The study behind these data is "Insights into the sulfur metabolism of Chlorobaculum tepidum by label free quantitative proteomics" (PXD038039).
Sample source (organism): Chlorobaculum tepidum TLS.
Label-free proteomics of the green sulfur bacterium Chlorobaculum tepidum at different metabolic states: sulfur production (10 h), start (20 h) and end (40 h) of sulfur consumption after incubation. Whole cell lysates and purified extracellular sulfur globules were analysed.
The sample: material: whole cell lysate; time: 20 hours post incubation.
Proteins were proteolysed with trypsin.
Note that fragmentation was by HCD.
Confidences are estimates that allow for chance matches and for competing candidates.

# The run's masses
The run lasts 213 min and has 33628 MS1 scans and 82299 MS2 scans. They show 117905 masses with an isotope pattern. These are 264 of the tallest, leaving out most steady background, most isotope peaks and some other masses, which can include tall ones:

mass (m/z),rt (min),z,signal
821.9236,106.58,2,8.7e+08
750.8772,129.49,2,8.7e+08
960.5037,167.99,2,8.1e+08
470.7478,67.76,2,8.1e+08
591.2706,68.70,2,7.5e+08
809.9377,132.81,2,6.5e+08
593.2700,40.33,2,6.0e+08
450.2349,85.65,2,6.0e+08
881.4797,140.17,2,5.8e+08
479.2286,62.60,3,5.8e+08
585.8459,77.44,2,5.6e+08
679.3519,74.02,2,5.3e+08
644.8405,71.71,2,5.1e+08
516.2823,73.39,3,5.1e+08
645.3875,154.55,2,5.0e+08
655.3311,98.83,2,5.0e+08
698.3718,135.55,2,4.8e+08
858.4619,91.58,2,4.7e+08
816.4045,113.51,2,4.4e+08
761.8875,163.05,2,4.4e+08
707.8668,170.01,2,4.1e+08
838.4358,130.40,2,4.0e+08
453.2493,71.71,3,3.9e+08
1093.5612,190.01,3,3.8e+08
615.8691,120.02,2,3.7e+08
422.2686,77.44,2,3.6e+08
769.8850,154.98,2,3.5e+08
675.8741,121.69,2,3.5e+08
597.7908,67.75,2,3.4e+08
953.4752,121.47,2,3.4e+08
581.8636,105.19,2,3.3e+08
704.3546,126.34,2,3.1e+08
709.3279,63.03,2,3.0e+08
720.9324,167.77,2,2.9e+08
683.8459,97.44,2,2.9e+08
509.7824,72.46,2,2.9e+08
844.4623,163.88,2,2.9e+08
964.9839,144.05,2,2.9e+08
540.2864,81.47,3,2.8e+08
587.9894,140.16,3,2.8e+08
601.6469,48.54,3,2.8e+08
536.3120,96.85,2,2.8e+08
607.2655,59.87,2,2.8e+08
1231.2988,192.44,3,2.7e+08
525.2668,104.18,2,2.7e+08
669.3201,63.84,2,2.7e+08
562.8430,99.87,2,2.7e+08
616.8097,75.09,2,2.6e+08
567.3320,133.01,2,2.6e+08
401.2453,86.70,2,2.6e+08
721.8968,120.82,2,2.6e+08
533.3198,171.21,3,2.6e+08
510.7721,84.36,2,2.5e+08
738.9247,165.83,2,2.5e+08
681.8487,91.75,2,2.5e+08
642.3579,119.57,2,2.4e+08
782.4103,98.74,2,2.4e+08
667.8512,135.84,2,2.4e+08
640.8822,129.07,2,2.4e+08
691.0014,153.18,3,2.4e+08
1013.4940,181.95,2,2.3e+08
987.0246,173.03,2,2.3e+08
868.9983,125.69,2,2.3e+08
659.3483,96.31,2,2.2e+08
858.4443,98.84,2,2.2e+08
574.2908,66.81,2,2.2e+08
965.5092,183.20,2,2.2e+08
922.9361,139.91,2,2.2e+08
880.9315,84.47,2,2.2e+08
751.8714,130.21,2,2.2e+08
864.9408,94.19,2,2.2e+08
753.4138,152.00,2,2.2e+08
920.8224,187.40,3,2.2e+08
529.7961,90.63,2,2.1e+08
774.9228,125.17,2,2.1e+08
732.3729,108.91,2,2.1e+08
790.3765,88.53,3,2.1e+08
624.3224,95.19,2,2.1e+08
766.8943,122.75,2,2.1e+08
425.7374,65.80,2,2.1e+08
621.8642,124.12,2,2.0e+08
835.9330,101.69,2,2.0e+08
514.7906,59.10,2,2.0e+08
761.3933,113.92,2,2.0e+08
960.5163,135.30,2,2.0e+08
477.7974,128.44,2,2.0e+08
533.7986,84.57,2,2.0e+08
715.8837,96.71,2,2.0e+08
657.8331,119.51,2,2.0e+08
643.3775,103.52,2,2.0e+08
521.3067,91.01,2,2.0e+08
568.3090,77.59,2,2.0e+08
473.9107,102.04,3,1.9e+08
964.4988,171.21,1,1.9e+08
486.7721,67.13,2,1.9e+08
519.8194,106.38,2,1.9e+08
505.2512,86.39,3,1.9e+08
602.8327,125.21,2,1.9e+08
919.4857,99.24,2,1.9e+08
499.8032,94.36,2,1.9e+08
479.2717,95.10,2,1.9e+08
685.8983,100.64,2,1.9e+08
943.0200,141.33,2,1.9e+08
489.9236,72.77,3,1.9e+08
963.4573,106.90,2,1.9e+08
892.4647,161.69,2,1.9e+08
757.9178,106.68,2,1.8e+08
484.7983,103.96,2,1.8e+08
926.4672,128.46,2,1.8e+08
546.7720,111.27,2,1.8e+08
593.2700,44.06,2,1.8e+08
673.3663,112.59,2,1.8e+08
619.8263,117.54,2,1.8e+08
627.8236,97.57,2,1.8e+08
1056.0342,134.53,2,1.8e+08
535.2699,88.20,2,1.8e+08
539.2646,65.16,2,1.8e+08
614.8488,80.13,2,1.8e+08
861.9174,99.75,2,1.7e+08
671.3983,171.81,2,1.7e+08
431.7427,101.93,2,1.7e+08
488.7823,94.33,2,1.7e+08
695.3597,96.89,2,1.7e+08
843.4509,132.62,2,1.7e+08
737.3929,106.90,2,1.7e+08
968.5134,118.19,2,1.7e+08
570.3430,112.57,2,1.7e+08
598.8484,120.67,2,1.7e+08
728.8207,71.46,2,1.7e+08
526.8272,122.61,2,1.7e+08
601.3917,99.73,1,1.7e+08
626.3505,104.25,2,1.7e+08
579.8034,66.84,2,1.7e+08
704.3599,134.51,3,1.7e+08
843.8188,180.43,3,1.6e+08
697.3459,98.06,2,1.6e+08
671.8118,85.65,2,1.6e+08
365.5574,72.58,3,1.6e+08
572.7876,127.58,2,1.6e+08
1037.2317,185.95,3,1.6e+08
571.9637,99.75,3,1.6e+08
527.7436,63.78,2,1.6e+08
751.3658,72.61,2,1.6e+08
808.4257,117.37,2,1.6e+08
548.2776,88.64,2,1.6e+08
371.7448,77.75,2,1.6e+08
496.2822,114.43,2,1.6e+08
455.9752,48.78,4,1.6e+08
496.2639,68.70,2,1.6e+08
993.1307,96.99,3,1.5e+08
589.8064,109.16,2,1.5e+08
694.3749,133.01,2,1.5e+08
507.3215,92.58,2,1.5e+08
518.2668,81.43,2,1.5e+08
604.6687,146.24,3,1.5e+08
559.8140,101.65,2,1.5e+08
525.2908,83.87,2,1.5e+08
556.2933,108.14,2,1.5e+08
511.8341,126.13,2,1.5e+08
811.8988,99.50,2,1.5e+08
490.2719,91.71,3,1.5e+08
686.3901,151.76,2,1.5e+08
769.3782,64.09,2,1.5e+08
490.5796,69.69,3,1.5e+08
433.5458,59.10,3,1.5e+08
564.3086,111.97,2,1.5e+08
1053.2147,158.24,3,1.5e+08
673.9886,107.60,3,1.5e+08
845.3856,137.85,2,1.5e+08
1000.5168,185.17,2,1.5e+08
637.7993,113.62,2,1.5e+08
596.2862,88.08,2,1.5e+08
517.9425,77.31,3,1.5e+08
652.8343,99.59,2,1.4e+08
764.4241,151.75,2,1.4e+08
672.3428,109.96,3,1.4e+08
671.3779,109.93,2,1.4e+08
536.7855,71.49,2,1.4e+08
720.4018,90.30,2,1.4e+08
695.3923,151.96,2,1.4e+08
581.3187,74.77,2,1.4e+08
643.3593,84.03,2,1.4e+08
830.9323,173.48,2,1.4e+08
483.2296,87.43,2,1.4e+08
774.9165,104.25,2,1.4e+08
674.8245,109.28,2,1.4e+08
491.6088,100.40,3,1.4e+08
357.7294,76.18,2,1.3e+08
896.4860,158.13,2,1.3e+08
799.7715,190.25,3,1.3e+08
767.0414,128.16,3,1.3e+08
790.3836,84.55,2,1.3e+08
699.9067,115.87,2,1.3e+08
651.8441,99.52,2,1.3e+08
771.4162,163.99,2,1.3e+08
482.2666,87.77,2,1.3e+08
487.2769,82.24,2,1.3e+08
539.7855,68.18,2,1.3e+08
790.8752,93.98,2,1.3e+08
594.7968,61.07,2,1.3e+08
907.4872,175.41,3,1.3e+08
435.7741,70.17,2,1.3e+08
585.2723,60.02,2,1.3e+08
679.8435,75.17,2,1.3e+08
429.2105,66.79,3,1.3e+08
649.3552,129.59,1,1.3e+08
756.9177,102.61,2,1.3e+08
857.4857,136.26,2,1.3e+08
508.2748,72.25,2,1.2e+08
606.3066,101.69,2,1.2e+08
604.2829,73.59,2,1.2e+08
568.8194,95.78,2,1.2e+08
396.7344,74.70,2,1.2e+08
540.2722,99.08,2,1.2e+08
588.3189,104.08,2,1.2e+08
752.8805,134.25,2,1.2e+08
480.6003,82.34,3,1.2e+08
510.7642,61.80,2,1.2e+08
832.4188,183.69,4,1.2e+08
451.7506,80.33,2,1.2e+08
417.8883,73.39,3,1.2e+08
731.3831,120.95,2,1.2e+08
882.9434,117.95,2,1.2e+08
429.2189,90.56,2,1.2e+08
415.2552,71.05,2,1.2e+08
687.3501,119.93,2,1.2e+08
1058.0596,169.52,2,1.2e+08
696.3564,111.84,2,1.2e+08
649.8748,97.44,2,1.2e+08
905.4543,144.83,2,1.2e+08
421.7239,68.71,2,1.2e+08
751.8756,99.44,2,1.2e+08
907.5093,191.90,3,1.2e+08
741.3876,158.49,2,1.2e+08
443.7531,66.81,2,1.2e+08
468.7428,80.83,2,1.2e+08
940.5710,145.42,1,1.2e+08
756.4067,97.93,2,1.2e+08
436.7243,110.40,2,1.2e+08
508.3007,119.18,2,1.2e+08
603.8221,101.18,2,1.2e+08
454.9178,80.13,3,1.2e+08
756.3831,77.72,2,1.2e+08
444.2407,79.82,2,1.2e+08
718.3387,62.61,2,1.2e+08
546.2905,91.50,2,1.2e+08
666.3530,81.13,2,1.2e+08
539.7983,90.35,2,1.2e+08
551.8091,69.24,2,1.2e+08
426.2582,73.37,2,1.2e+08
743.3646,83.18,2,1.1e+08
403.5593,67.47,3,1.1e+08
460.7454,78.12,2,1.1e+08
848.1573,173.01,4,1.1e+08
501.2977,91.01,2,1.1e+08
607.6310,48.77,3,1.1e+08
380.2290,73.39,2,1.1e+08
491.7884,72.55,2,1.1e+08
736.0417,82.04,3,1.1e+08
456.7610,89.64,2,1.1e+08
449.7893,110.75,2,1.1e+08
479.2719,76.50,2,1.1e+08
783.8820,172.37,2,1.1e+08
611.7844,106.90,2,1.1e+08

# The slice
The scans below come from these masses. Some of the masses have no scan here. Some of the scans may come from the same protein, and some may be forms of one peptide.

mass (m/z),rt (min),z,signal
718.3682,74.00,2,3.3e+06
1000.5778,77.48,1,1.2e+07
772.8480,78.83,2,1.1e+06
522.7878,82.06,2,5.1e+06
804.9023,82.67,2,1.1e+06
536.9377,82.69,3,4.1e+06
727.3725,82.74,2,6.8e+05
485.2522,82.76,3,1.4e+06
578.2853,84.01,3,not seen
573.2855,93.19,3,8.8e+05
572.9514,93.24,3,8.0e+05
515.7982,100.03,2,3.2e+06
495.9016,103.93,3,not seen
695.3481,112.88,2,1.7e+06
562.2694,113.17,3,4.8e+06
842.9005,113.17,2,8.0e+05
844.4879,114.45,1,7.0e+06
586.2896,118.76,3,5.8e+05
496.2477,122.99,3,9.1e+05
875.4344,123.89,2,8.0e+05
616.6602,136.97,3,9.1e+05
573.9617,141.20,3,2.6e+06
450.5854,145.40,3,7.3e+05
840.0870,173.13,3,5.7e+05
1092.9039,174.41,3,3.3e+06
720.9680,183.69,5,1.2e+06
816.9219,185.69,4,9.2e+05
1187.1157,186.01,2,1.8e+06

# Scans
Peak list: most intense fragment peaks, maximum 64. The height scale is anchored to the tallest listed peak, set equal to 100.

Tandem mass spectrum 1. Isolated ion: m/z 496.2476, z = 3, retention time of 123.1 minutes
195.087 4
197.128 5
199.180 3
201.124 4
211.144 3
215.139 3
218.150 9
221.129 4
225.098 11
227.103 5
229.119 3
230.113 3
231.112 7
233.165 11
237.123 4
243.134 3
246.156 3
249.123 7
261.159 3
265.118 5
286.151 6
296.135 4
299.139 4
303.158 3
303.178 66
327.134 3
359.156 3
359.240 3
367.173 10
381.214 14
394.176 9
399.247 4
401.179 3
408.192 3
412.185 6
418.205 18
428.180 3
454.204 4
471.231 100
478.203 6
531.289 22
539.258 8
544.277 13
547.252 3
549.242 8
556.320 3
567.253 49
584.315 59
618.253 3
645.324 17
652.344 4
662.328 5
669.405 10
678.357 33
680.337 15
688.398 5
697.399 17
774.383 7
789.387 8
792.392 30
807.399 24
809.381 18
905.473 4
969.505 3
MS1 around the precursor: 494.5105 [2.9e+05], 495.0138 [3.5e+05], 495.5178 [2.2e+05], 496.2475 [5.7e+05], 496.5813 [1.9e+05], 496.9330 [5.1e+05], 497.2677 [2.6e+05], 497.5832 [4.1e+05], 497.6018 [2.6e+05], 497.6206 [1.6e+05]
Fragment annotation:
303.178: y2
418.205: y3
531.289: y4
678.357: y5
807.399: y6
225.098: b2
296.135: b3
367.173: b4
567.253: b6
680.337: b7
809.381: b8
286.151: y2-17
401.179: y3-17
789.387: y6-18
478.203: b5-18
549.242: b6-18
662.328: b7-18
539.258: a6
652.344: a7
201.124: internal LD-28
215.139: internal LE-28
229.119: internal LD
230.113: internal SAA
233.165: internal FL-28
243.134: internal LE
261.159: internal FL
359.156: internal SAAE
Proposed sequence: HSAAEALEFLDQR [99%]

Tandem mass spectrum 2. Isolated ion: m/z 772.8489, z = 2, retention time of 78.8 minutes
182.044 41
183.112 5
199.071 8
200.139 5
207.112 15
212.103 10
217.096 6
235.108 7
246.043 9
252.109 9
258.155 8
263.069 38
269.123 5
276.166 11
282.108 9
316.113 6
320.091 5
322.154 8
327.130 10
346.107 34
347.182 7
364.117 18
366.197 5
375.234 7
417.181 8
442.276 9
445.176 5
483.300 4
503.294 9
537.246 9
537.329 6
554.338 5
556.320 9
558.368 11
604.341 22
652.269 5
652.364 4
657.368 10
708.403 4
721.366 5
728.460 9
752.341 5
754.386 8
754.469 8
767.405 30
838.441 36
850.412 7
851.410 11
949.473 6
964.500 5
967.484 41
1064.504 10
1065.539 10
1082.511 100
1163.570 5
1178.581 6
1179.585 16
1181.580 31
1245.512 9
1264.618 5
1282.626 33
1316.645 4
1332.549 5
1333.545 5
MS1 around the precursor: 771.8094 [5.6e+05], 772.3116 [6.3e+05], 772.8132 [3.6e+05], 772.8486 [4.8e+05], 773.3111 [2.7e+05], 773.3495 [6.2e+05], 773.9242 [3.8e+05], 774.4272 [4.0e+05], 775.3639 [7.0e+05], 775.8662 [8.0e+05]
Fragment annotation:
276.166: y2
375.234: y3
503.294: y4
604.341: y5
767.405: y6
838.441: y7
967.484: y8
1082.511: y9
1181.580: y10
1282.626: y11
263.069: b2
364.117: b3
258.155: y2-18
949.473: y8-18
1064.504: y9-18
1163.570: y10-18
1264.618: y11-18
199.071: b2-64
346.107: b3-18
445.176: b4-18
207.112: internal AY-28
235.108: internal AY
316.113: internal DEA
Proposed sequence: DM(+15.99)TVDEAYTQVTR [99%]

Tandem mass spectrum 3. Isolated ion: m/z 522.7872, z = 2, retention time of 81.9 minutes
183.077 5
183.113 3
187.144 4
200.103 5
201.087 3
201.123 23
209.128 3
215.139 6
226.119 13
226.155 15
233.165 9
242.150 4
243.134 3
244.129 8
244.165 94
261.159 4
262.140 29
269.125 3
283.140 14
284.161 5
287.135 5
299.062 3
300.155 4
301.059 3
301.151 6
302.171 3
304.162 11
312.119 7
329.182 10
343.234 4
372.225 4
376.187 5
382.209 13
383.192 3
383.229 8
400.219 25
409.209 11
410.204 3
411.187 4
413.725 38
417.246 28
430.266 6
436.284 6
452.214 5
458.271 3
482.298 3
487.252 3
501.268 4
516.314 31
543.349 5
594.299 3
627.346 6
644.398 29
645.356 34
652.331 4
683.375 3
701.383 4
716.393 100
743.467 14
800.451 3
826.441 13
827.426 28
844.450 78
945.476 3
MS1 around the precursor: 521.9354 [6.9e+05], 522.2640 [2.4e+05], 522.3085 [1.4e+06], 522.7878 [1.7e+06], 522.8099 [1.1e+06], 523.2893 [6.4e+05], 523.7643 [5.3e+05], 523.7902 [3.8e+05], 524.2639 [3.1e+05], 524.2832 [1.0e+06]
Fragment annotation:
304.162: y2
417.246: y3
516.314: y4
645.356: y5
716.393: y6
844.450: y7
201.123: b2
329.182: b3
400.219: b4
287.135: y2-17
627.346: y5-18
826.441: y7-18
827.426: y7-17
413.725: y7-18(2+)
183.113: b2-18
382.209: b4-18
383.192: b4-17
372.225: a4
183.077: internal AE-18
200.103: internal QA
201.087: internal AE
215.139: internal LE-28
242.150: internal LQ
243.134: internal LE
300.155: internal AEV
Proposed sequence: SLQAEVLER [99%]

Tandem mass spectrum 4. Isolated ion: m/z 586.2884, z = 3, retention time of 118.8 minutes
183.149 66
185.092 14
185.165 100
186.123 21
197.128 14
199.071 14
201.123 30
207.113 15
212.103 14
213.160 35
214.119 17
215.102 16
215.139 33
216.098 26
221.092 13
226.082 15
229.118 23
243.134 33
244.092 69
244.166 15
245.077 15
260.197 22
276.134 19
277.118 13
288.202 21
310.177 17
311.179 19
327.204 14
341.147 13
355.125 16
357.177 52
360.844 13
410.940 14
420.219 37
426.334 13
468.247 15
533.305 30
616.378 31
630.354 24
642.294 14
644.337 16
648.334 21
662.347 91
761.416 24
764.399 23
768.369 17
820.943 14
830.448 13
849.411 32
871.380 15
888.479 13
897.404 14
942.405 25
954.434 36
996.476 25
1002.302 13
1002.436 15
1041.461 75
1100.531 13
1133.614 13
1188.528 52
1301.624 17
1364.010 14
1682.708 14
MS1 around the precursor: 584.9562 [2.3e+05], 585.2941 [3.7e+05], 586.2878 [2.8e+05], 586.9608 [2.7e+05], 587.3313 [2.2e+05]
Fragment annotation:
468.247: y4
768.369: y6
897.404: y7
954.434: y8
1041.461: y9
1188.528: y10
1301.624: y11
213.160: b2
327.204: b3
310.177: b3-17
185.165: a2
357.177: internal NEL
Proposed sequence: LVNELFSGEYHSSFK [99%]
Likely interfering peptide: KYDLGASNFVELSSAR [z=3] - y4 420.219, y5 533.305, b6 648.334, y6 662.347, y7 761.416, b8 849.411, b9 996.476

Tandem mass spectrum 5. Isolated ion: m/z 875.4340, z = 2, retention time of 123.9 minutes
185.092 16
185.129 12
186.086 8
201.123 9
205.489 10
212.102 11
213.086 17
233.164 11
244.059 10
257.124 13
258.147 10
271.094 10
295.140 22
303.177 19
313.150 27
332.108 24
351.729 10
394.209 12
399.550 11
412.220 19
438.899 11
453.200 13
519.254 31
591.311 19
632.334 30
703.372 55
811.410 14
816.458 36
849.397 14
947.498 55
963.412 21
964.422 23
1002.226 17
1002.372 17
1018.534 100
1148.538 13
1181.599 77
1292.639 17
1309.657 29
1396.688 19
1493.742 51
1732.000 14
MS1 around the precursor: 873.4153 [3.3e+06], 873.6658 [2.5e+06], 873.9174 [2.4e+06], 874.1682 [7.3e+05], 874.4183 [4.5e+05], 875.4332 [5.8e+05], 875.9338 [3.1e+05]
Fragment annotation:
303.177: y3
519.254: y5
632.334: y6
703.372: y7
816.458: y8
947.498: y9
1018.534: y10
1181.599: y11
1309.657: y12
1396.688: y13
1493.742: y14
257.124: b3
1292.639: y12-17
185.092: internal PS
185.129: internal IA
186.086: internal AN
201.123: internal IS
212.102: internal NP
295.140: internal PSQ-18
313.150: internal PSQ
Proposed sequence: AANPSQYAMIAISEGAR [99%]

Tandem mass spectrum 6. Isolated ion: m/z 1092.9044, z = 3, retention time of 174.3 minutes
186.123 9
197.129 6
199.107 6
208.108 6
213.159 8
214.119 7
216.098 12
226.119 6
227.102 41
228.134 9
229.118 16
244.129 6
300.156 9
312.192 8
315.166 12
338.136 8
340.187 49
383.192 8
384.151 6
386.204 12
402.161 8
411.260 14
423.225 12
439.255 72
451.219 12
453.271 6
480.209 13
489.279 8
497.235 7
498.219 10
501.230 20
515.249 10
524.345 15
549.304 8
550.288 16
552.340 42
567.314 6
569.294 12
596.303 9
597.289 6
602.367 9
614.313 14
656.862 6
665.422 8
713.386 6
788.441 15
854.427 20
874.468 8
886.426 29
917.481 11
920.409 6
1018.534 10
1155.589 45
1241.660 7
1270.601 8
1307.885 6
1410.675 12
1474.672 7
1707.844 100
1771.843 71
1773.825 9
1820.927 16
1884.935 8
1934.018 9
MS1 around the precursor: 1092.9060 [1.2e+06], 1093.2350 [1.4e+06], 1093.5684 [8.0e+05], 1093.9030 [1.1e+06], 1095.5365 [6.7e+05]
Fragment annotation:
489.279: y5
602.367: y6
788.441: y7
917.481: y8
1018.534: y9
1155.589: y10
1474.672: y13
1771.843: y16
886.426: y16(2+)
1884.935: y17
229.118: b2
300.156: b3
515.249: b5
614.313: b6
713.386: b7
569.294: y10-18(2+)
1410.675: y13-64
1707.844: y16-64
854.427: y16-64(2+)
1820.927: y17-64
1934.018: y18-64
383.192: b4-18
497.235: b5-18
498.219: b5-17
596.303: b6-18
597.289: b6-17
228.134: internal LGG
315.166: internal TNV
340.187: internal PEI
386.204: internal ATNV
402.161: internal DATN
411.260: internal IIPS
439.255: internal PEIV
552.340: internal PEIVI
665.422: internal PEIVII
Proposed sequence: LDATNVVQPEIVIIPSIGM(+15.99)DHTEWLGGSLR [99%]

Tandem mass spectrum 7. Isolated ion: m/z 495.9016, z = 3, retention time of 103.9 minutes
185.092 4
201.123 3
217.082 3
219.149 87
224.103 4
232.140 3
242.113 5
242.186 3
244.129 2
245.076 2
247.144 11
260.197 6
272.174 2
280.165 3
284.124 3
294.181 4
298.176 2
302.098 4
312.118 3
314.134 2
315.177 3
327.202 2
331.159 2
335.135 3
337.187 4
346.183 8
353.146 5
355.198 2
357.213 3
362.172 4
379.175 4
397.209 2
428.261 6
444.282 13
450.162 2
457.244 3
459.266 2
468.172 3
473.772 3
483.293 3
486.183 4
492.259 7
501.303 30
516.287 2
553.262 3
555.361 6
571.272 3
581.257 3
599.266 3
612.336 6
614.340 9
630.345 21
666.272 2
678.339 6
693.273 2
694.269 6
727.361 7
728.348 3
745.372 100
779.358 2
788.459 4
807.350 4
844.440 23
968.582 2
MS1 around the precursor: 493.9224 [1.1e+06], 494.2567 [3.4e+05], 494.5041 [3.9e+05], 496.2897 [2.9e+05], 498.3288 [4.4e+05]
Fragment annotation: no ion series assigned
Proposed sequence: no peptide assigned

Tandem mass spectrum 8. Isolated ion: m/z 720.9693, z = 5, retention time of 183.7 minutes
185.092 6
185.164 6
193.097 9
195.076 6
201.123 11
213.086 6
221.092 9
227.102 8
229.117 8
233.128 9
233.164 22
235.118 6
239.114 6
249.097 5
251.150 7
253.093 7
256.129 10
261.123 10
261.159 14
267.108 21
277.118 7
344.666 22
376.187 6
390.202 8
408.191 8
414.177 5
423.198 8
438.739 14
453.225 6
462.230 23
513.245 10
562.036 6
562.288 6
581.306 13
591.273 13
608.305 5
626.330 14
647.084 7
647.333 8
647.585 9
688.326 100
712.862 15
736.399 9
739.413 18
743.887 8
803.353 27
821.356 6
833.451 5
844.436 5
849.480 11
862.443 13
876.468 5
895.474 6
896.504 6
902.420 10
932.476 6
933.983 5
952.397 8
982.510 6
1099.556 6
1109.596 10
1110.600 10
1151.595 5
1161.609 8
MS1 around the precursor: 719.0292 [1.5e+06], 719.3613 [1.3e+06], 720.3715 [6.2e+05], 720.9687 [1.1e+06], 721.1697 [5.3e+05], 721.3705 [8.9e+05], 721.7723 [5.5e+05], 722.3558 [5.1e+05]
Fragment annotation:
462.230: y4
591.273: y5
688.326: y6
344.666: y6(2+)
803.353: y7
902.420: y8
267.108: b2
414.177: b3
513.245: b4
626.330: b5
739.413: b6
876.468: b7
438.739: b7(2+)
1161.609: b10
581.306: b10(2+)
743.887: b13(2+)
862.443: b23(3+)
1099.556: b30(3+)
249.097: b2-18
239.114: a2
185.092: internal DP-28
201.123: internal LD-28
213.086: internal DP
227.102: internal PE
229.117: internal LD
235.118: internal PH
251.150: internal IH
253.093: internal DH
277.118: internal EF
376.187: internal EFV
423.198: internal HIGD
Proposed sequence: HEFVLIHIGDPLDHELPHSGLLDLVDPETGER selected as M+1 [90%]

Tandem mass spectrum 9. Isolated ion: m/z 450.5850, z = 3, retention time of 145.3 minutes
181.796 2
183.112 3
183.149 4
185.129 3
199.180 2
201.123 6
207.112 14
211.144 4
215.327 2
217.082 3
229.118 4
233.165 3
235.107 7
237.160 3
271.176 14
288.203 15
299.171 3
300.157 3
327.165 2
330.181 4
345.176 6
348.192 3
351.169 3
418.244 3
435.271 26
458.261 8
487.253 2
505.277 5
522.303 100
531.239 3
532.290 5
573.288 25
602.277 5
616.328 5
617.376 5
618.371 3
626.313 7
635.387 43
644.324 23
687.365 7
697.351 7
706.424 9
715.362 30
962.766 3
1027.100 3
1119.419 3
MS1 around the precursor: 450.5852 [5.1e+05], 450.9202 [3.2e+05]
Fragment annotation:
288.203: y2
435.271: y3
522.303: y4
635.387: y5
706.424: y6
345.176: b3
458.261: b4
573.288: b5
644.324: b6
715.362: b7
271.176: y2-17
418.244: y3-17
505.277: y4-17
617.376: y5-18
327.165: b3-18
626.313: b6-18
697.351: b7-18
616.328: a6
687.365: a7
183.112: internal LS-18
185.129: internal AL
201.123: internal LS
207.112: internal SF-28
217.082: internal TD
229.118: internal DI
235.107: internal SF
300.157: internal IDA
330.181: internal LSF-18
348.192: internal LSF
Proposed sequence: KTDIDAALSFLR [99%]

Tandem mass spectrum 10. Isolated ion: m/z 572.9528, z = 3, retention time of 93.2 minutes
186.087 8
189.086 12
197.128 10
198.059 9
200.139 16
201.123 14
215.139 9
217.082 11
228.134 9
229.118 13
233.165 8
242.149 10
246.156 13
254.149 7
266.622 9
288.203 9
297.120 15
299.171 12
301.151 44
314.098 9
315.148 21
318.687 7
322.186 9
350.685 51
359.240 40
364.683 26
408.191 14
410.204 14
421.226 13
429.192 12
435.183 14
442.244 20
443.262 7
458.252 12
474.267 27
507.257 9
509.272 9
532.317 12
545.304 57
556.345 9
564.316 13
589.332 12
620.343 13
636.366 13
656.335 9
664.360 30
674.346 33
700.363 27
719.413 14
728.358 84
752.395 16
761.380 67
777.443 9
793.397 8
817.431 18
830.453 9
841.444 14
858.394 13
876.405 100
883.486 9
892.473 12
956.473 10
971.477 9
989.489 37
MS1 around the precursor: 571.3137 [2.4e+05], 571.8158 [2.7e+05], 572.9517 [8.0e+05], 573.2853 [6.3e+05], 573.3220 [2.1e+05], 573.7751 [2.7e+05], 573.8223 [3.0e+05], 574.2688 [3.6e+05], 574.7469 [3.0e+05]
Fragment annotation:
246.156: y2
359.240: y3
474.267: y4
545.304: y5
674.346: y6
761.380: y7
876.405: y8
989.489: y9
793.397: y14(2+)
435.183: b3
266.622: b4(2+)
315.148: b5(2+)
728.358: b6
364.683: b6(2+)
841.444: b7
421.226: b7(2+)
956.473: b8
656.335: y6-18
858.394: y8-18
971.477: y9-18
664.360: b6-64
777.443: b7-64
892.473: b8-64
700.363: a6
189.086: internal SE-28
197.128: internal PV
201.123: internal ID-28
217.082: internal SE
229.118: internal ID
Proposed sequence: MM(+15.99)RPPVIDSEADLAR [60%] / M(+15.99)MRPPVIDSEADLAR [35%]
Too few site-determining ions to place the modification firmly.

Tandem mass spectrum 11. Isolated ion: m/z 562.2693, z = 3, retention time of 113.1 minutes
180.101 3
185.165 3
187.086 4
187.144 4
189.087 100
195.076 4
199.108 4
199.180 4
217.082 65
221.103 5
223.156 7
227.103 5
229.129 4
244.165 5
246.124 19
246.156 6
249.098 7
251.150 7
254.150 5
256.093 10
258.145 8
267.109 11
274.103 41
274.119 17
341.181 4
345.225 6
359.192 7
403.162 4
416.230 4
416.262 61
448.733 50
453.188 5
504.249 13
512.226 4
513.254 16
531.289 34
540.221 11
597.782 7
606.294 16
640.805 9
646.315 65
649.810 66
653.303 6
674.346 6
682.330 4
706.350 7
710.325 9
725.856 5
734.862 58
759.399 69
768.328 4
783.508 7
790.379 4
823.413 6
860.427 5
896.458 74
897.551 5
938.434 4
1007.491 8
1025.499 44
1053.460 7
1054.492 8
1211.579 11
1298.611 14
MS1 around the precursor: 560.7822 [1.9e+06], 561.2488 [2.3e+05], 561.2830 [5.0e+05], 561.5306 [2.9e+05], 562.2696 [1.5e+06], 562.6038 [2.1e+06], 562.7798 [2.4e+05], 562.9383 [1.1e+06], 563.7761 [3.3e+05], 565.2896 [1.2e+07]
Fragment annotation:
246.156: y2
416.262: y4
531.289: y5
646.315: y6
759.399: y7
896.458: y8
448.733: y8(2+)
1025.499: y9
513.254: y9(2+)
1211.579: y10
606.294: y10(2+)
1298.611: y11
649.810: y11(2+)
706.350: y12(2+)
734.862: y13(2+)
217.082: b2
274.103: b3
229.129: y2-17
1007.491: y9-18
504.249: y9-18(2+)
597.782: y10-17(2+)
640.805: y11-18(2+)
725.856: y13-18(2+)
790.379: y14-18(2+)
256.093: b3-18
189.087: a2
223.156: internal HI-28
246.124: internal SW-28
249.098: internal EH-18
251.150: internal HI
258.145: internal GIS
267.109: internal EH
274.119: internal SW
403.162: internal SWE
453.188: internal WEH
540.221: internal SWEH
Proposed sequence: SEGISWEHIDDGLAR [99%]

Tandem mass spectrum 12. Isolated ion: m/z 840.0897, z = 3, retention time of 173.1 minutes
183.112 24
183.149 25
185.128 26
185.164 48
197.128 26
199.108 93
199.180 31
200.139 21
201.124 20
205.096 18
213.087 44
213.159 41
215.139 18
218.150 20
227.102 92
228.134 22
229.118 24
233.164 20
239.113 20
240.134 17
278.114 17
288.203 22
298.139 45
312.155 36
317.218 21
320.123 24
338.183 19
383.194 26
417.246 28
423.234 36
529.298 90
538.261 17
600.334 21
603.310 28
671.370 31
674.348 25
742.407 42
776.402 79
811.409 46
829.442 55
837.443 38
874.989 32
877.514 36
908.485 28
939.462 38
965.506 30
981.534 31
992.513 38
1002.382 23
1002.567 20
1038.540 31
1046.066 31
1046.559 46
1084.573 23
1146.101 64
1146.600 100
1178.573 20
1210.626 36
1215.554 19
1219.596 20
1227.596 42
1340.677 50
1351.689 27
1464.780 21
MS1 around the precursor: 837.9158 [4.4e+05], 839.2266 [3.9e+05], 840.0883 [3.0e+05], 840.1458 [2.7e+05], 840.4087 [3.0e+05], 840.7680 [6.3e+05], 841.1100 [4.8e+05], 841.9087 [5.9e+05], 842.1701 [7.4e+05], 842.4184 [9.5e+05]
Fragment annotation:
218.150: y2
317.218: y3
529.298: y5
600.334: y6
671.370: y7
742.407: y8
829.442: y9
992.513: y10
1178.573: y11
239.113: b2
837.443: b8
908.485: b9
965.506: b10
1227.596: b12
1340.677: b13
200.139: y2-18
201.124: y2-17
240.134: internal AAP
312.155: internal PDV
320.123: internal GFD
383.194: internal APDV
Proposed sequence: THLTIAEAAGFDLWYSAAAPDVAK [99%]

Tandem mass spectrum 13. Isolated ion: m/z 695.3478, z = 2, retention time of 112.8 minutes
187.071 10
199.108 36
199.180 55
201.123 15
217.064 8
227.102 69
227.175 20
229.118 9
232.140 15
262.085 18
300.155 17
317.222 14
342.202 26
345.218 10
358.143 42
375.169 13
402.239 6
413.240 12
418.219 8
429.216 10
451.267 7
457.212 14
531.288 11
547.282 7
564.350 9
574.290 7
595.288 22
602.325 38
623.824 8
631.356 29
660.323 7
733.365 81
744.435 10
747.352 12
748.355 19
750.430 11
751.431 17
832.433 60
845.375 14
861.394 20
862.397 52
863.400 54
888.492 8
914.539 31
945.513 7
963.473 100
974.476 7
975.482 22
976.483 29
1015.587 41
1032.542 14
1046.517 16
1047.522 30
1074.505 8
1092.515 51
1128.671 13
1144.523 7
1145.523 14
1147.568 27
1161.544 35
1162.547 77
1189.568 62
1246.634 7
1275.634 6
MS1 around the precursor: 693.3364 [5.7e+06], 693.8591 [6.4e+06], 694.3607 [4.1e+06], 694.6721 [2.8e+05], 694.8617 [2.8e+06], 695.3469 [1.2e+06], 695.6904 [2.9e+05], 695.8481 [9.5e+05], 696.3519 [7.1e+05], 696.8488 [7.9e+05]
Fragment annotation:
531.288: y4
602.325: y5
733.365: y6
832.433: y7
963.473: y8
1092.515: y9
1189.568: y10
595.288: y10(2+)
201.123: b2
1074.505: y9-18
358.143: internal PEM
457.212: internal PEMV
Proposed sequence: VTPEMVMAQVER [99%]
Likely interfering peptide: LLDALNSNQWGR [z=2] - b2 227.175, y2 232.140, b3 342.202, b4 413.240, y3 418.219, y5 660.323, y6 747.352, y7 861.394, y8 974.476

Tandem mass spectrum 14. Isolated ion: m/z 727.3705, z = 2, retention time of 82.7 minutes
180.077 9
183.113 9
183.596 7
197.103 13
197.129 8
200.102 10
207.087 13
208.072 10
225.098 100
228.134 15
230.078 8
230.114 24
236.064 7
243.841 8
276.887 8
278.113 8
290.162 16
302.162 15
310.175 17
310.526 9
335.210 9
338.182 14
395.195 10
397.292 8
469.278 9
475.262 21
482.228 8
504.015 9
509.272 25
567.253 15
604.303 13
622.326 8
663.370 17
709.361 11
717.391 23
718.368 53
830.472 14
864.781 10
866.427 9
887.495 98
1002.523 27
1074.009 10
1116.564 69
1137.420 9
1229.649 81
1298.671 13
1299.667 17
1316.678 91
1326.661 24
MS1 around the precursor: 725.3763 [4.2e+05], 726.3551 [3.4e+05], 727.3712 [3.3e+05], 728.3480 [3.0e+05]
Fragment annotation:
475.262: y4
604.303: y5
717.391: y6
830.472: y7
887.495: y8
1002.523: y9
1116.564: y10
1229.649: y11
1316.678: y12
225.098: b2
338.182: b3
567.253: b5
1298.671: y12-18
207.087: b2-18
197.103: a2
718.368: prec-18(2+)
228.134: internal IN
230.078: internal ND
1299.667: y12-18 13C
Proposed sequence: HSINDGIIENSVR [99%]

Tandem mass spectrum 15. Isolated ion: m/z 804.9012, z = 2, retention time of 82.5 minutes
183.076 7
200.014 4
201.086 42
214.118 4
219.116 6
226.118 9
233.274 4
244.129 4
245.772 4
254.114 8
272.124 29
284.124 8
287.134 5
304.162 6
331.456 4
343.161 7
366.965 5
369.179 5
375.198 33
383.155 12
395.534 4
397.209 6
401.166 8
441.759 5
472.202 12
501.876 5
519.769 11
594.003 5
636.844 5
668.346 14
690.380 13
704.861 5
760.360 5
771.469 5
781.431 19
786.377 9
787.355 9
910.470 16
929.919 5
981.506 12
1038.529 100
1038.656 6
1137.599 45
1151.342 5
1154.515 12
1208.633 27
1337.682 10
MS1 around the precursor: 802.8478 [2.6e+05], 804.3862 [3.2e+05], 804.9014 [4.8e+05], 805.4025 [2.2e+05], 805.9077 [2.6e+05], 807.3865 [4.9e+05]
Fragment annotation:
304.162: y2
668.346: y5
781.431: y6
910.470: y7
981.506: y8
1038.529: y9
519.769: y9(2+)
1137.599: y10
1208.633: y11
1337.682: y12
704.861: y13(2+)
201.086: b2
272.124: b3
401.166: b4
472.202: b5
287.134: y2-17
183.076: b2-18
254.114: b3-18
383.155: b4-18
244.129: a3
343.161: internal AAEA
Proposed sequence: EAAEAVGAELHQVER [99%]

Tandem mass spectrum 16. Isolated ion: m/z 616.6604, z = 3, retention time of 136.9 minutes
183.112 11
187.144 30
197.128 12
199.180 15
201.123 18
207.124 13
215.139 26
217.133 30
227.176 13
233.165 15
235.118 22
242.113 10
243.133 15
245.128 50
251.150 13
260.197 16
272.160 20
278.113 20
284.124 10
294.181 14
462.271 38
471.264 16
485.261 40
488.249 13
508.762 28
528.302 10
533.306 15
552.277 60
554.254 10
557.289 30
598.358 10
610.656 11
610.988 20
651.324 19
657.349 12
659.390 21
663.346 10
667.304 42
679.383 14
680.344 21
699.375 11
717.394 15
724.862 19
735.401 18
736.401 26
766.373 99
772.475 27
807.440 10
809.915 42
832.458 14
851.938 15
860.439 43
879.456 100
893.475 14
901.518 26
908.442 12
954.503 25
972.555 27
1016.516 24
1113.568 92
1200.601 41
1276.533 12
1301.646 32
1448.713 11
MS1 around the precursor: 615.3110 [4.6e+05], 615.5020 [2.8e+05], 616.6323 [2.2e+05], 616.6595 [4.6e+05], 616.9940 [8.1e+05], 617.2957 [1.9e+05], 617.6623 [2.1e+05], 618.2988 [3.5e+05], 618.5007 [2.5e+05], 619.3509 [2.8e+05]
Fragment annotation:
552.277: y4
667.304: y5
766.373: y6
879.456: y7
1016.516: y8
508.762: y8(2+)
1113.568: y9
557.289: y9(2+)
1200.601: y10
1301.646: y11
651.324: y11(2+)
1448.713: y12
724.862: y12(2+)
809.915: y14(2+)
860.439: y15(2+)
735.401: b7
832.458: b8
485.261: b9(2+)
717.394: b7-18
610.656: prec-18(3+)
610.988: prec-17(3+)
207.124: internal PH-28
235.118: internal PH
251.150: internal HL
272.160: internal TGL
Proposed sequence: KTGLFTSPHLVDFTER [99%]

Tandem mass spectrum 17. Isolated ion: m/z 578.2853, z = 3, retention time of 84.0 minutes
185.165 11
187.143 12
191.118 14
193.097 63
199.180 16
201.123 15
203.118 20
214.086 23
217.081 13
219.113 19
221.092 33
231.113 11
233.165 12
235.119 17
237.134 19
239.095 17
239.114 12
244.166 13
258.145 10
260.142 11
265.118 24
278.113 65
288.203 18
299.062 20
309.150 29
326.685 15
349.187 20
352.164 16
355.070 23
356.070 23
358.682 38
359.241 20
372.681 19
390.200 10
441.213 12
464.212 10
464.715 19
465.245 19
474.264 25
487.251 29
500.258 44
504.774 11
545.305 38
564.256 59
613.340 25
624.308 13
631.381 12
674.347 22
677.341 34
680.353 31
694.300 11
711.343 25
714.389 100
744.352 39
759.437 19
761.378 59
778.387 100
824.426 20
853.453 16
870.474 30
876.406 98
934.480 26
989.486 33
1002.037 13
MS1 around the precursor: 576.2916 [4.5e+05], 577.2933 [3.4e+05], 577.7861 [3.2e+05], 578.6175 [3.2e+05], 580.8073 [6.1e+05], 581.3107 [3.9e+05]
Fragment annotation:
359.241: y3
474.264: y4
545.305: y5
674.347: y6
761.378: y7
876.406: y8
989.486: y9
744.352: b6
372.681: b6(2+)
680.353: b6-64
Proposed sequence: M(+15.99)M(+15.99)RPPVIDSEADLAR [99%]
Likely interfering peptide: GYGVTLGNAM(+15.99)R [z=2] - b2 221.092, b3 278.113, y5 564.256, y6 677.341, y7 778.387, y9 934.480

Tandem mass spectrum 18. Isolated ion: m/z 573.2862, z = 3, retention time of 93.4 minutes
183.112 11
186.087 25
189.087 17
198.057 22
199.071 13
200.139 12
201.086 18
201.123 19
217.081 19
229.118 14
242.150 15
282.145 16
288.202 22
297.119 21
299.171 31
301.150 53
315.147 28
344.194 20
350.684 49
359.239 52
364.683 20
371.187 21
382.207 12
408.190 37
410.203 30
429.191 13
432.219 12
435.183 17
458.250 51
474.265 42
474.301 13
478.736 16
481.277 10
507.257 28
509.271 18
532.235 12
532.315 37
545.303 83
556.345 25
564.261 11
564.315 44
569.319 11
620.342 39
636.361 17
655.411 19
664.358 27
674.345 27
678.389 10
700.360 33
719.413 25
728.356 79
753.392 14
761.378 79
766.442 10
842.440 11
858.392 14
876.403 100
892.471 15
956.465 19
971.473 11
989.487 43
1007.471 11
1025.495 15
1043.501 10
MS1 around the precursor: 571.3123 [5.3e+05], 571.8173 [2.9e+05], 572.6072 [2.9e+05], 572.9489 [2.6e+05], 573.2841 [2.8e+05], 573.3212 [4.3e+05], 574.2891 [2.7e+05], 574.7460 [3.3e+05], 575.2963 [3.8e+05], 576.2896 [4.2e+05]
Fragment annotation:
359.239: y3
474.265: y4
545.303: y5
674.345: y6
761.378: y7
876.403: y8
989.487: y9
435.183: b3
532.235: b4
315.147: b5(2+)
728.356: b6
364.683: b6(2+)
956.465: b8
478.736: b8(2+)
1043.501: b9
858.392: y8-18
971.473: y9-18
371.187: b3-64
664.358: b6-64
892.471: b8-64
1025.495: b9-18
700.360: a6
Proposed sequence: MM(+15.99)RPPVIDSEADLAR selected as M+1 [55%] / M(+15.99)MRPPVIDSEADLAR selected as M+1 [45%]
Too few site-determining ions to place the modification firmly.

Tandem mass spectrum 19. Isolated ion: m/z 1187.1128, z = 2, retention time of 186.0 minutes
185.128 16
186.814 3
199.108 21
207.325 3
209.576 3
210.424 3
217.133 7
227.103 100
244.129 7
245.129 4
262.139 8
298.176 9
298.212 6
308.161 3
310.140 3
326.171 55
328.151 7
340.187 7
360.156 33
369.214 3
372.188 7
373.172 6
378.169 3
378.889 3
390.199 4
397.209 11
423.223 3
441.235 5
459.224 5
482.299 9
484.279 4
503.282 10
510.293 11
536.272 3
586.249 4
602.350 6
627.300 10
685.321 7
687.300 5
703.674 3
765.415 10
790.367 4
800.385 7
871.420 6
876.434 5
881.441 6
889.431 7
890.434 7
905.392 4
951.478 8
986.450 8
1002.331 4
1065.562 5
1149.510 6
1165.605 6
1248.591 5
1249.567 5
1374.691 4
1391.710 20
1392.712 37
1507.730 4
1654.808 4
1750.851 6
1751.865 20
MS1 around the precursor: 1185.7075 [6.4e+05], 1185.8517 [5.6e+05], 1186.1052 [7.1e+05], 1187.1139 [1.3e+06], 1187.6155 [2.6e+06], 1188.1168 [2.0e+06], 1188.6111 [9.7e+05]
Fragment annotation:
262.139: y2
390.199: y3
503.282: y4
602.350: y5
765.415: y6
951.478: y8
1165.605: y10
1391.710: y12
1750.851: y15
185.128: b2
298.212: b3
244.129: y2-18
372.188: y3-18
373.172: y3-17
308.161: internal PEV-18
310.140: internal PET-18
326.171: internal PEV
328.151: internal PET
340.187: internal IPE
360.156: internal PFD
423.223: internal PEVP
441.235: internal PETL
459.224: internal VPFD
586.249: internal PFDPE
627.300: internal PETLAD
685.321: internal PEVPFD
687.300: internal PFDPET
Proposed sequence: ALIPEVPFDPETLADYVIQDK [99%]

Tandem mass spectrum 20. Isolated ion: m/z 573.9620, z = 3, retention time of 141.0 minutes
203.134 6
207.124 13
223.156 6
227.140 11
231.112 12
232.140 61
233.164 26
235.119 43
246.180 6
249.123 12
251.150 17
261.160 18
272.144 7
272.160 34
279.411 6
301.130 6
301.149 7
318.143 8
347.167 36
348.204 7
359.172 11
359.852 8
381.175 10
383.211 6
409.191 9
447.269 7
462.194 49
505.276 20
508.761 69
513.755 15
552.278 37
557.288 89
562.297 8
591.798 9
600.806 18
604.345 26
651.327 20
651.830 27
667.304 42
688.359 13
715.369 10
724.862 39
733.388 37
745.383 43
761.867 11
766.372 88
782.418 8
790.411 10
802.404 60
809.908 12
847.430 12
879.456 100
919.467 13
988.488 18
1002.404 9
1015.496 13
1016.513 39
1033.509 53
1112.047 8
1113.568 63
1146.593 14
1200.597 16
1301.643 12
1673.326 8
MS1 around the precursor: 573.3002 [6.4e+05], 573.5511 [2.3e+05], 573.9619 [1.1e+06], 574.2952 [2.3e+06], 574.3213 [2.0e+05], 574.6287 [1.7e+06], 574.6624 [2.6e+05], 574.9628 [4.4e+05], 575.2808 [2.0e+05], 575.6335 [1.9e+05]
Compared with scan 16, this peptide measures about 128.10 Da lighter. Shared peaks include that scan's y8(2+), y9, y9(2+), y10, y11, y11(2+), y12(2+) and y14(2+).
Fragment annotation:
552.278: y4
667.304: y5
766.372: y6
879.456: y7
1016.513: y8
508.761: y8(2+)
1113.568: y9
557.288: y9(2+)
1200.597: y10
600.806: y10(2+)
1301.643: y11
651.327: y11(2+)
724.862: y12(2+)
809.908: y14(2+)
272.160: b3
591.798: y10-18(2+)
207.124: internal PH-28
223.156: internal HL-28
231.112: internal FT-18
233.164: internal LF-28
235.119: internal PH
249.123: internal FT
251.150: internal HL
261.160: internal LF
348.204: internal PHL
447.269: internal PHLV
562.297: internal PHLVD
651.830: y11(2+) 13C
Proposed sequence: TGLFTSPHLVDFTER [99%]
Likely interfering peptide: KGFTAVEWGGILDDGR [z=3] - y2 232.140, y3 347.167, y4 462.194, b5 505.276, b6 604.345, y6 688.359, b7 733.388, y7 745.383, y8 802.404, b8 919.467, y9 988.488, b10 1033.509, b11 1146.593

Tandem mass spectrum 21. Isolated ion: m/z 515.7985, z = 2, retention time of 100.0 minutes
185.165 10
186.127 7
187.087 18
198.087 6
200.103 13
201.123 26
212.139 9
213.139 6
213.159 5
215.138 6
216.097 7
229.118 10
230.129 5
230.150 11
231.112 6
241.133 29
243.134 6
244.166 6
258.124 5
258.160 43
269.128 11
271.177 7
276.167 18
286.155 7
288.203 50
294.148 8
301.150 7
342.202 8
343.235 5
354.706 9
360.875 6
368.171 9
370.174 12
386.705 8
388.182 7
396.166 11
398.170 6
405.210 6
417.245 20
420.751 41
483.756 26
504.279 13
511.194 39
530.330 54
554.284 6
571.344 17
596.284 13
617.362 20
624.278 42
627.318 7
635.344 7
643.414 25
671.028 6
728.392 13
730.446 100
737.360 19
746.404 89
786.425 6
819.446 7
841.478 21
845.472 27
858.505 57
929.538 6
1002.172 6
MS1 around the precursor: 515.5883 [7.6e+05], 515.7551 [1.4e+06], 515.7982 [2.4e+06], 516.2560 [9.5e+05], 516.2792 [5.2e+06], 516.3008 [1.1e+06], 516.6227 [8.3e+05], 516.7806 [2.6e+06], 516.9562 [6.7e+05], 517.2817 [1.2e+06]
Fragment annotation:
288.203: y2
417.245: y3
530.330: y4
643.414: y5
730.446: y6
858.505: y7
929.538: y8
301.150: b3
388.182: b4
271.177: y2-17
841.478: y7-17
420.751: y7-18(2+)
370.174: b4-18
Proposed sequence: TAQSILELR [99%]
Likely interfering peptide: WVELVETR [z=2] - y2 276.167, b2 286.155, y3 405.210, y4 504.279, y5 617.362, y6 746.404, y7 845.472

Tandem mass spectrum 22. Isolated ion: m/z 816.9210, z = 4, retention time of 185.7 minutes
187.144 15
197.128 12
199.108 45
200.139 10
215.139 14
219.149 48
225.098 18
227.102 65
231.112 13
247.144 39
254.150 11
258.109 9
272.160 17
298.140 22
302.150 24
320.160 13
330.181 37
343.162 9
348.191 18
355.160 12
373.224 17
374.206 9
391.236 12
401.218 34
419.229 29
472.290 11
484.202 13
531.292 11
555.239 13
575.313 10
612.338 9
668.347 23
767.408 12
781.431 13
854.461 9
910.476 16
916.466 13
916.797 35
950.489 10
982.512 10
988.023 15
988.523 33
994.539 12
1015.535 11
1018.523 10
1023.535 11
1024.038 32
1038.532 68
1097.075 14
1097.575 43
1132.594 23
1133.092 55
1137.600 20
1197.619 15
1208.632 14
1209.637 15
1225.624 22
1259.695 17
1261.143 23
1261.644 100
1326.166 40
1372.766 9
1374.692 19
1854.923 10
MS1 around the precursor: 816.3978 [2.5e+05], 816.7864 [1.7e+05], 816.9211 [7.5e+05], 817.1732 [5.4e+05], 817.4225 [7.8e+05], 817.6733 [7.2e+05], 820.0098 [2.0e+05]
Compared with scan 15, this peptide measures about 1655.87 Da heavier. The peaks in common include scan 15's y5, y6, y7, y9, y10 and y11.
Fragment annotation:
531.292: y4
668.347: y5
781.431: y6
910.476: y7
1038.532: y9
1137.600: y10
1208.632: y11
988.023: y18(2+)
1023.535: y19(2+)
1097.075: y20(2+)
1132.594: y21(2+)
1225.624: y23(2+)
1261.143: y24(2+)
916.466: y26(3+)
247.144: b2
348.191: b3
419.229: b4
330.181: b3-18
401.218: b4-18
219.149: a2
391.236: a4
254.150: internal TAV-18
258.109: internal EAG
272.160: internal TAV
298.140: internal PEA
302.150: internal FTA-18
320.160: internal FTA
343.162: internal AAEA
355.160: internal PEAG
484.202: internal PEAGE
555.239: internal PEAGEA
916.797: y26(3+) 13C
988.523: y18(2+) 13C
1133.092: y21(2+) 13C
1209.637: y11 13C
Proposed sequence: VFTAVPEAGEAFAPIREAAEAVGAELHQVER [99%]

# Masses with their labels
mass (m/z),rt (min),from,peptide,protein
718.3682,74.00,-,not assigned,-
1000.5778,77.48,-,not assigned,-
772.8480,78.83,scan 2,DM(+15.99)TVDEAYTQVTR,Phospholipase C/D domain-containing protein (Q8KEW1)
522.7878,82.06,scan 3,SLQAEVLER,folC
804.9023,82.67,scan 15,EAAEAVGAELHQVER,folC
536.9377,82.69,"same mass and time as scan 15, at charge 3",EAAEAVGAELHQVER,folC
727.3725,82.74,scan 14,HSINDGIIENSVR,Phospholipase C/D domain-containing protein (Q8KEW1)
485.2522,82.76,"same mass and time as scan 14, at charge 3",HSINDGIIENSVR,Phospholipase C/D domain-containing protein (Q8KEW1)
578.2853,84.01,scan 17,M(+15.99)M(+15.99)RPPVIDSEADLAR,Phospholipase C/D domain-containing protein (Q8KEW1)
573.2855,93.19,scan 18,MM(+15.99)RPPVIDSEADLAR selected as M+1 (site uncertain),Phospholipase C/D domain-containing protein (Q8KEW1)
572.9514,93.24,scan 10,MM(+15.99)RPPVIDSEADLAR (site uncertain),Phospholipase C/D domain-containing protein (Q8KEW1)
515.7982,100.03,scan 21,TAQSILELR,folC
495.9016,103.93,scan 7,not assigned,-
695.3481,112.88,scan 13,VTPEMVMAQVER,Phospholipase C/D domain-containing protein (Q8KEW1)
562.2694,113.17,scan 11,SEGISWEHIDDGLAR,folC
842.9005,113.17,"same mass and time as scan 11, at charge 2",SEGISWEHIDDGLAR,folC
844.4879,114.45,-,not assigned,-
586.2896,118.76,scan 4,LVNELFSGEYHSSFK,VWFA domain-containing protein (Q8KGA6)
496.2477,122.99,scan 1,HSAAEALEFLDQR,folC
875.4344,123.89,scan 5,AANPSQYAMIAISEGAR,pfk-2
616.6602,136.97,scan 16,KTGLFTSPHLVDFTER,folC
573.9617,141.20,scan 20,TGLFTSPHLVDFTER,folC
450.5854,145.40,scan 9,KTDIDAALSFLR,VWFA domain-containing protein (Q8KGA6)
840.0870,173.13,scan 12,THLTIAEAAGFDLWYSAAAPDVAK,Phospholipase C/D domain-containing protein (Q8KEW1)
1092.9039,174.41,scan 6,LDATNVVQPEIVIIPSIGM(+15.99)DHTEWLGGSLR,folC
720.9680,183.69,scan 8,HEFVLIHIGDPLDHELPHSGLLDLVDPETGER selected as M+1,VWFA domain-containing protein (Q8KGA6)
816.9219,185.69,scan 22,VFTAVPEAGEAFAPIREAAEAVGAELHQVER,folC
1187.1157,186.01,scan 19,ALIPEVPFDPETLADYVIQDK,pfk-2

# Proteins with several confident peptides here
- Scans 1, 3, 6, 11, 15, 16, 20, 21 and 22: 9 peptides of Dihydrofolate synthase/folylpolyglutamate synthase (folC, Q8KFQ9). These scans cover residues 26-41, 101-130, 146-176, 226-240, 273-281, 323-331 and 345-357 of its 392 residues.
- Scans 2, 10, 12, 13, 14, 17 and 18: 5 peptides of Phospholipase C/D domain-containing protein (CT0571, Q8KEW1). These scans cover residues 48-71, 94-105, 168-180, 189-203 and 225-237 of its 265 residues.
- Scans 4, 8 and 9: 3 peptides of VWFA domain-containing protein (CT0062, Q8KGA6). These scans cover residues 37-51, 174-185 and 216-247 of its 307 residues.
- Scans 5 and 19: 2 peptides of Phosphofructokinase (pfk-2, Q8KFS2). These scans cover residues 223-260 of its 390 residues.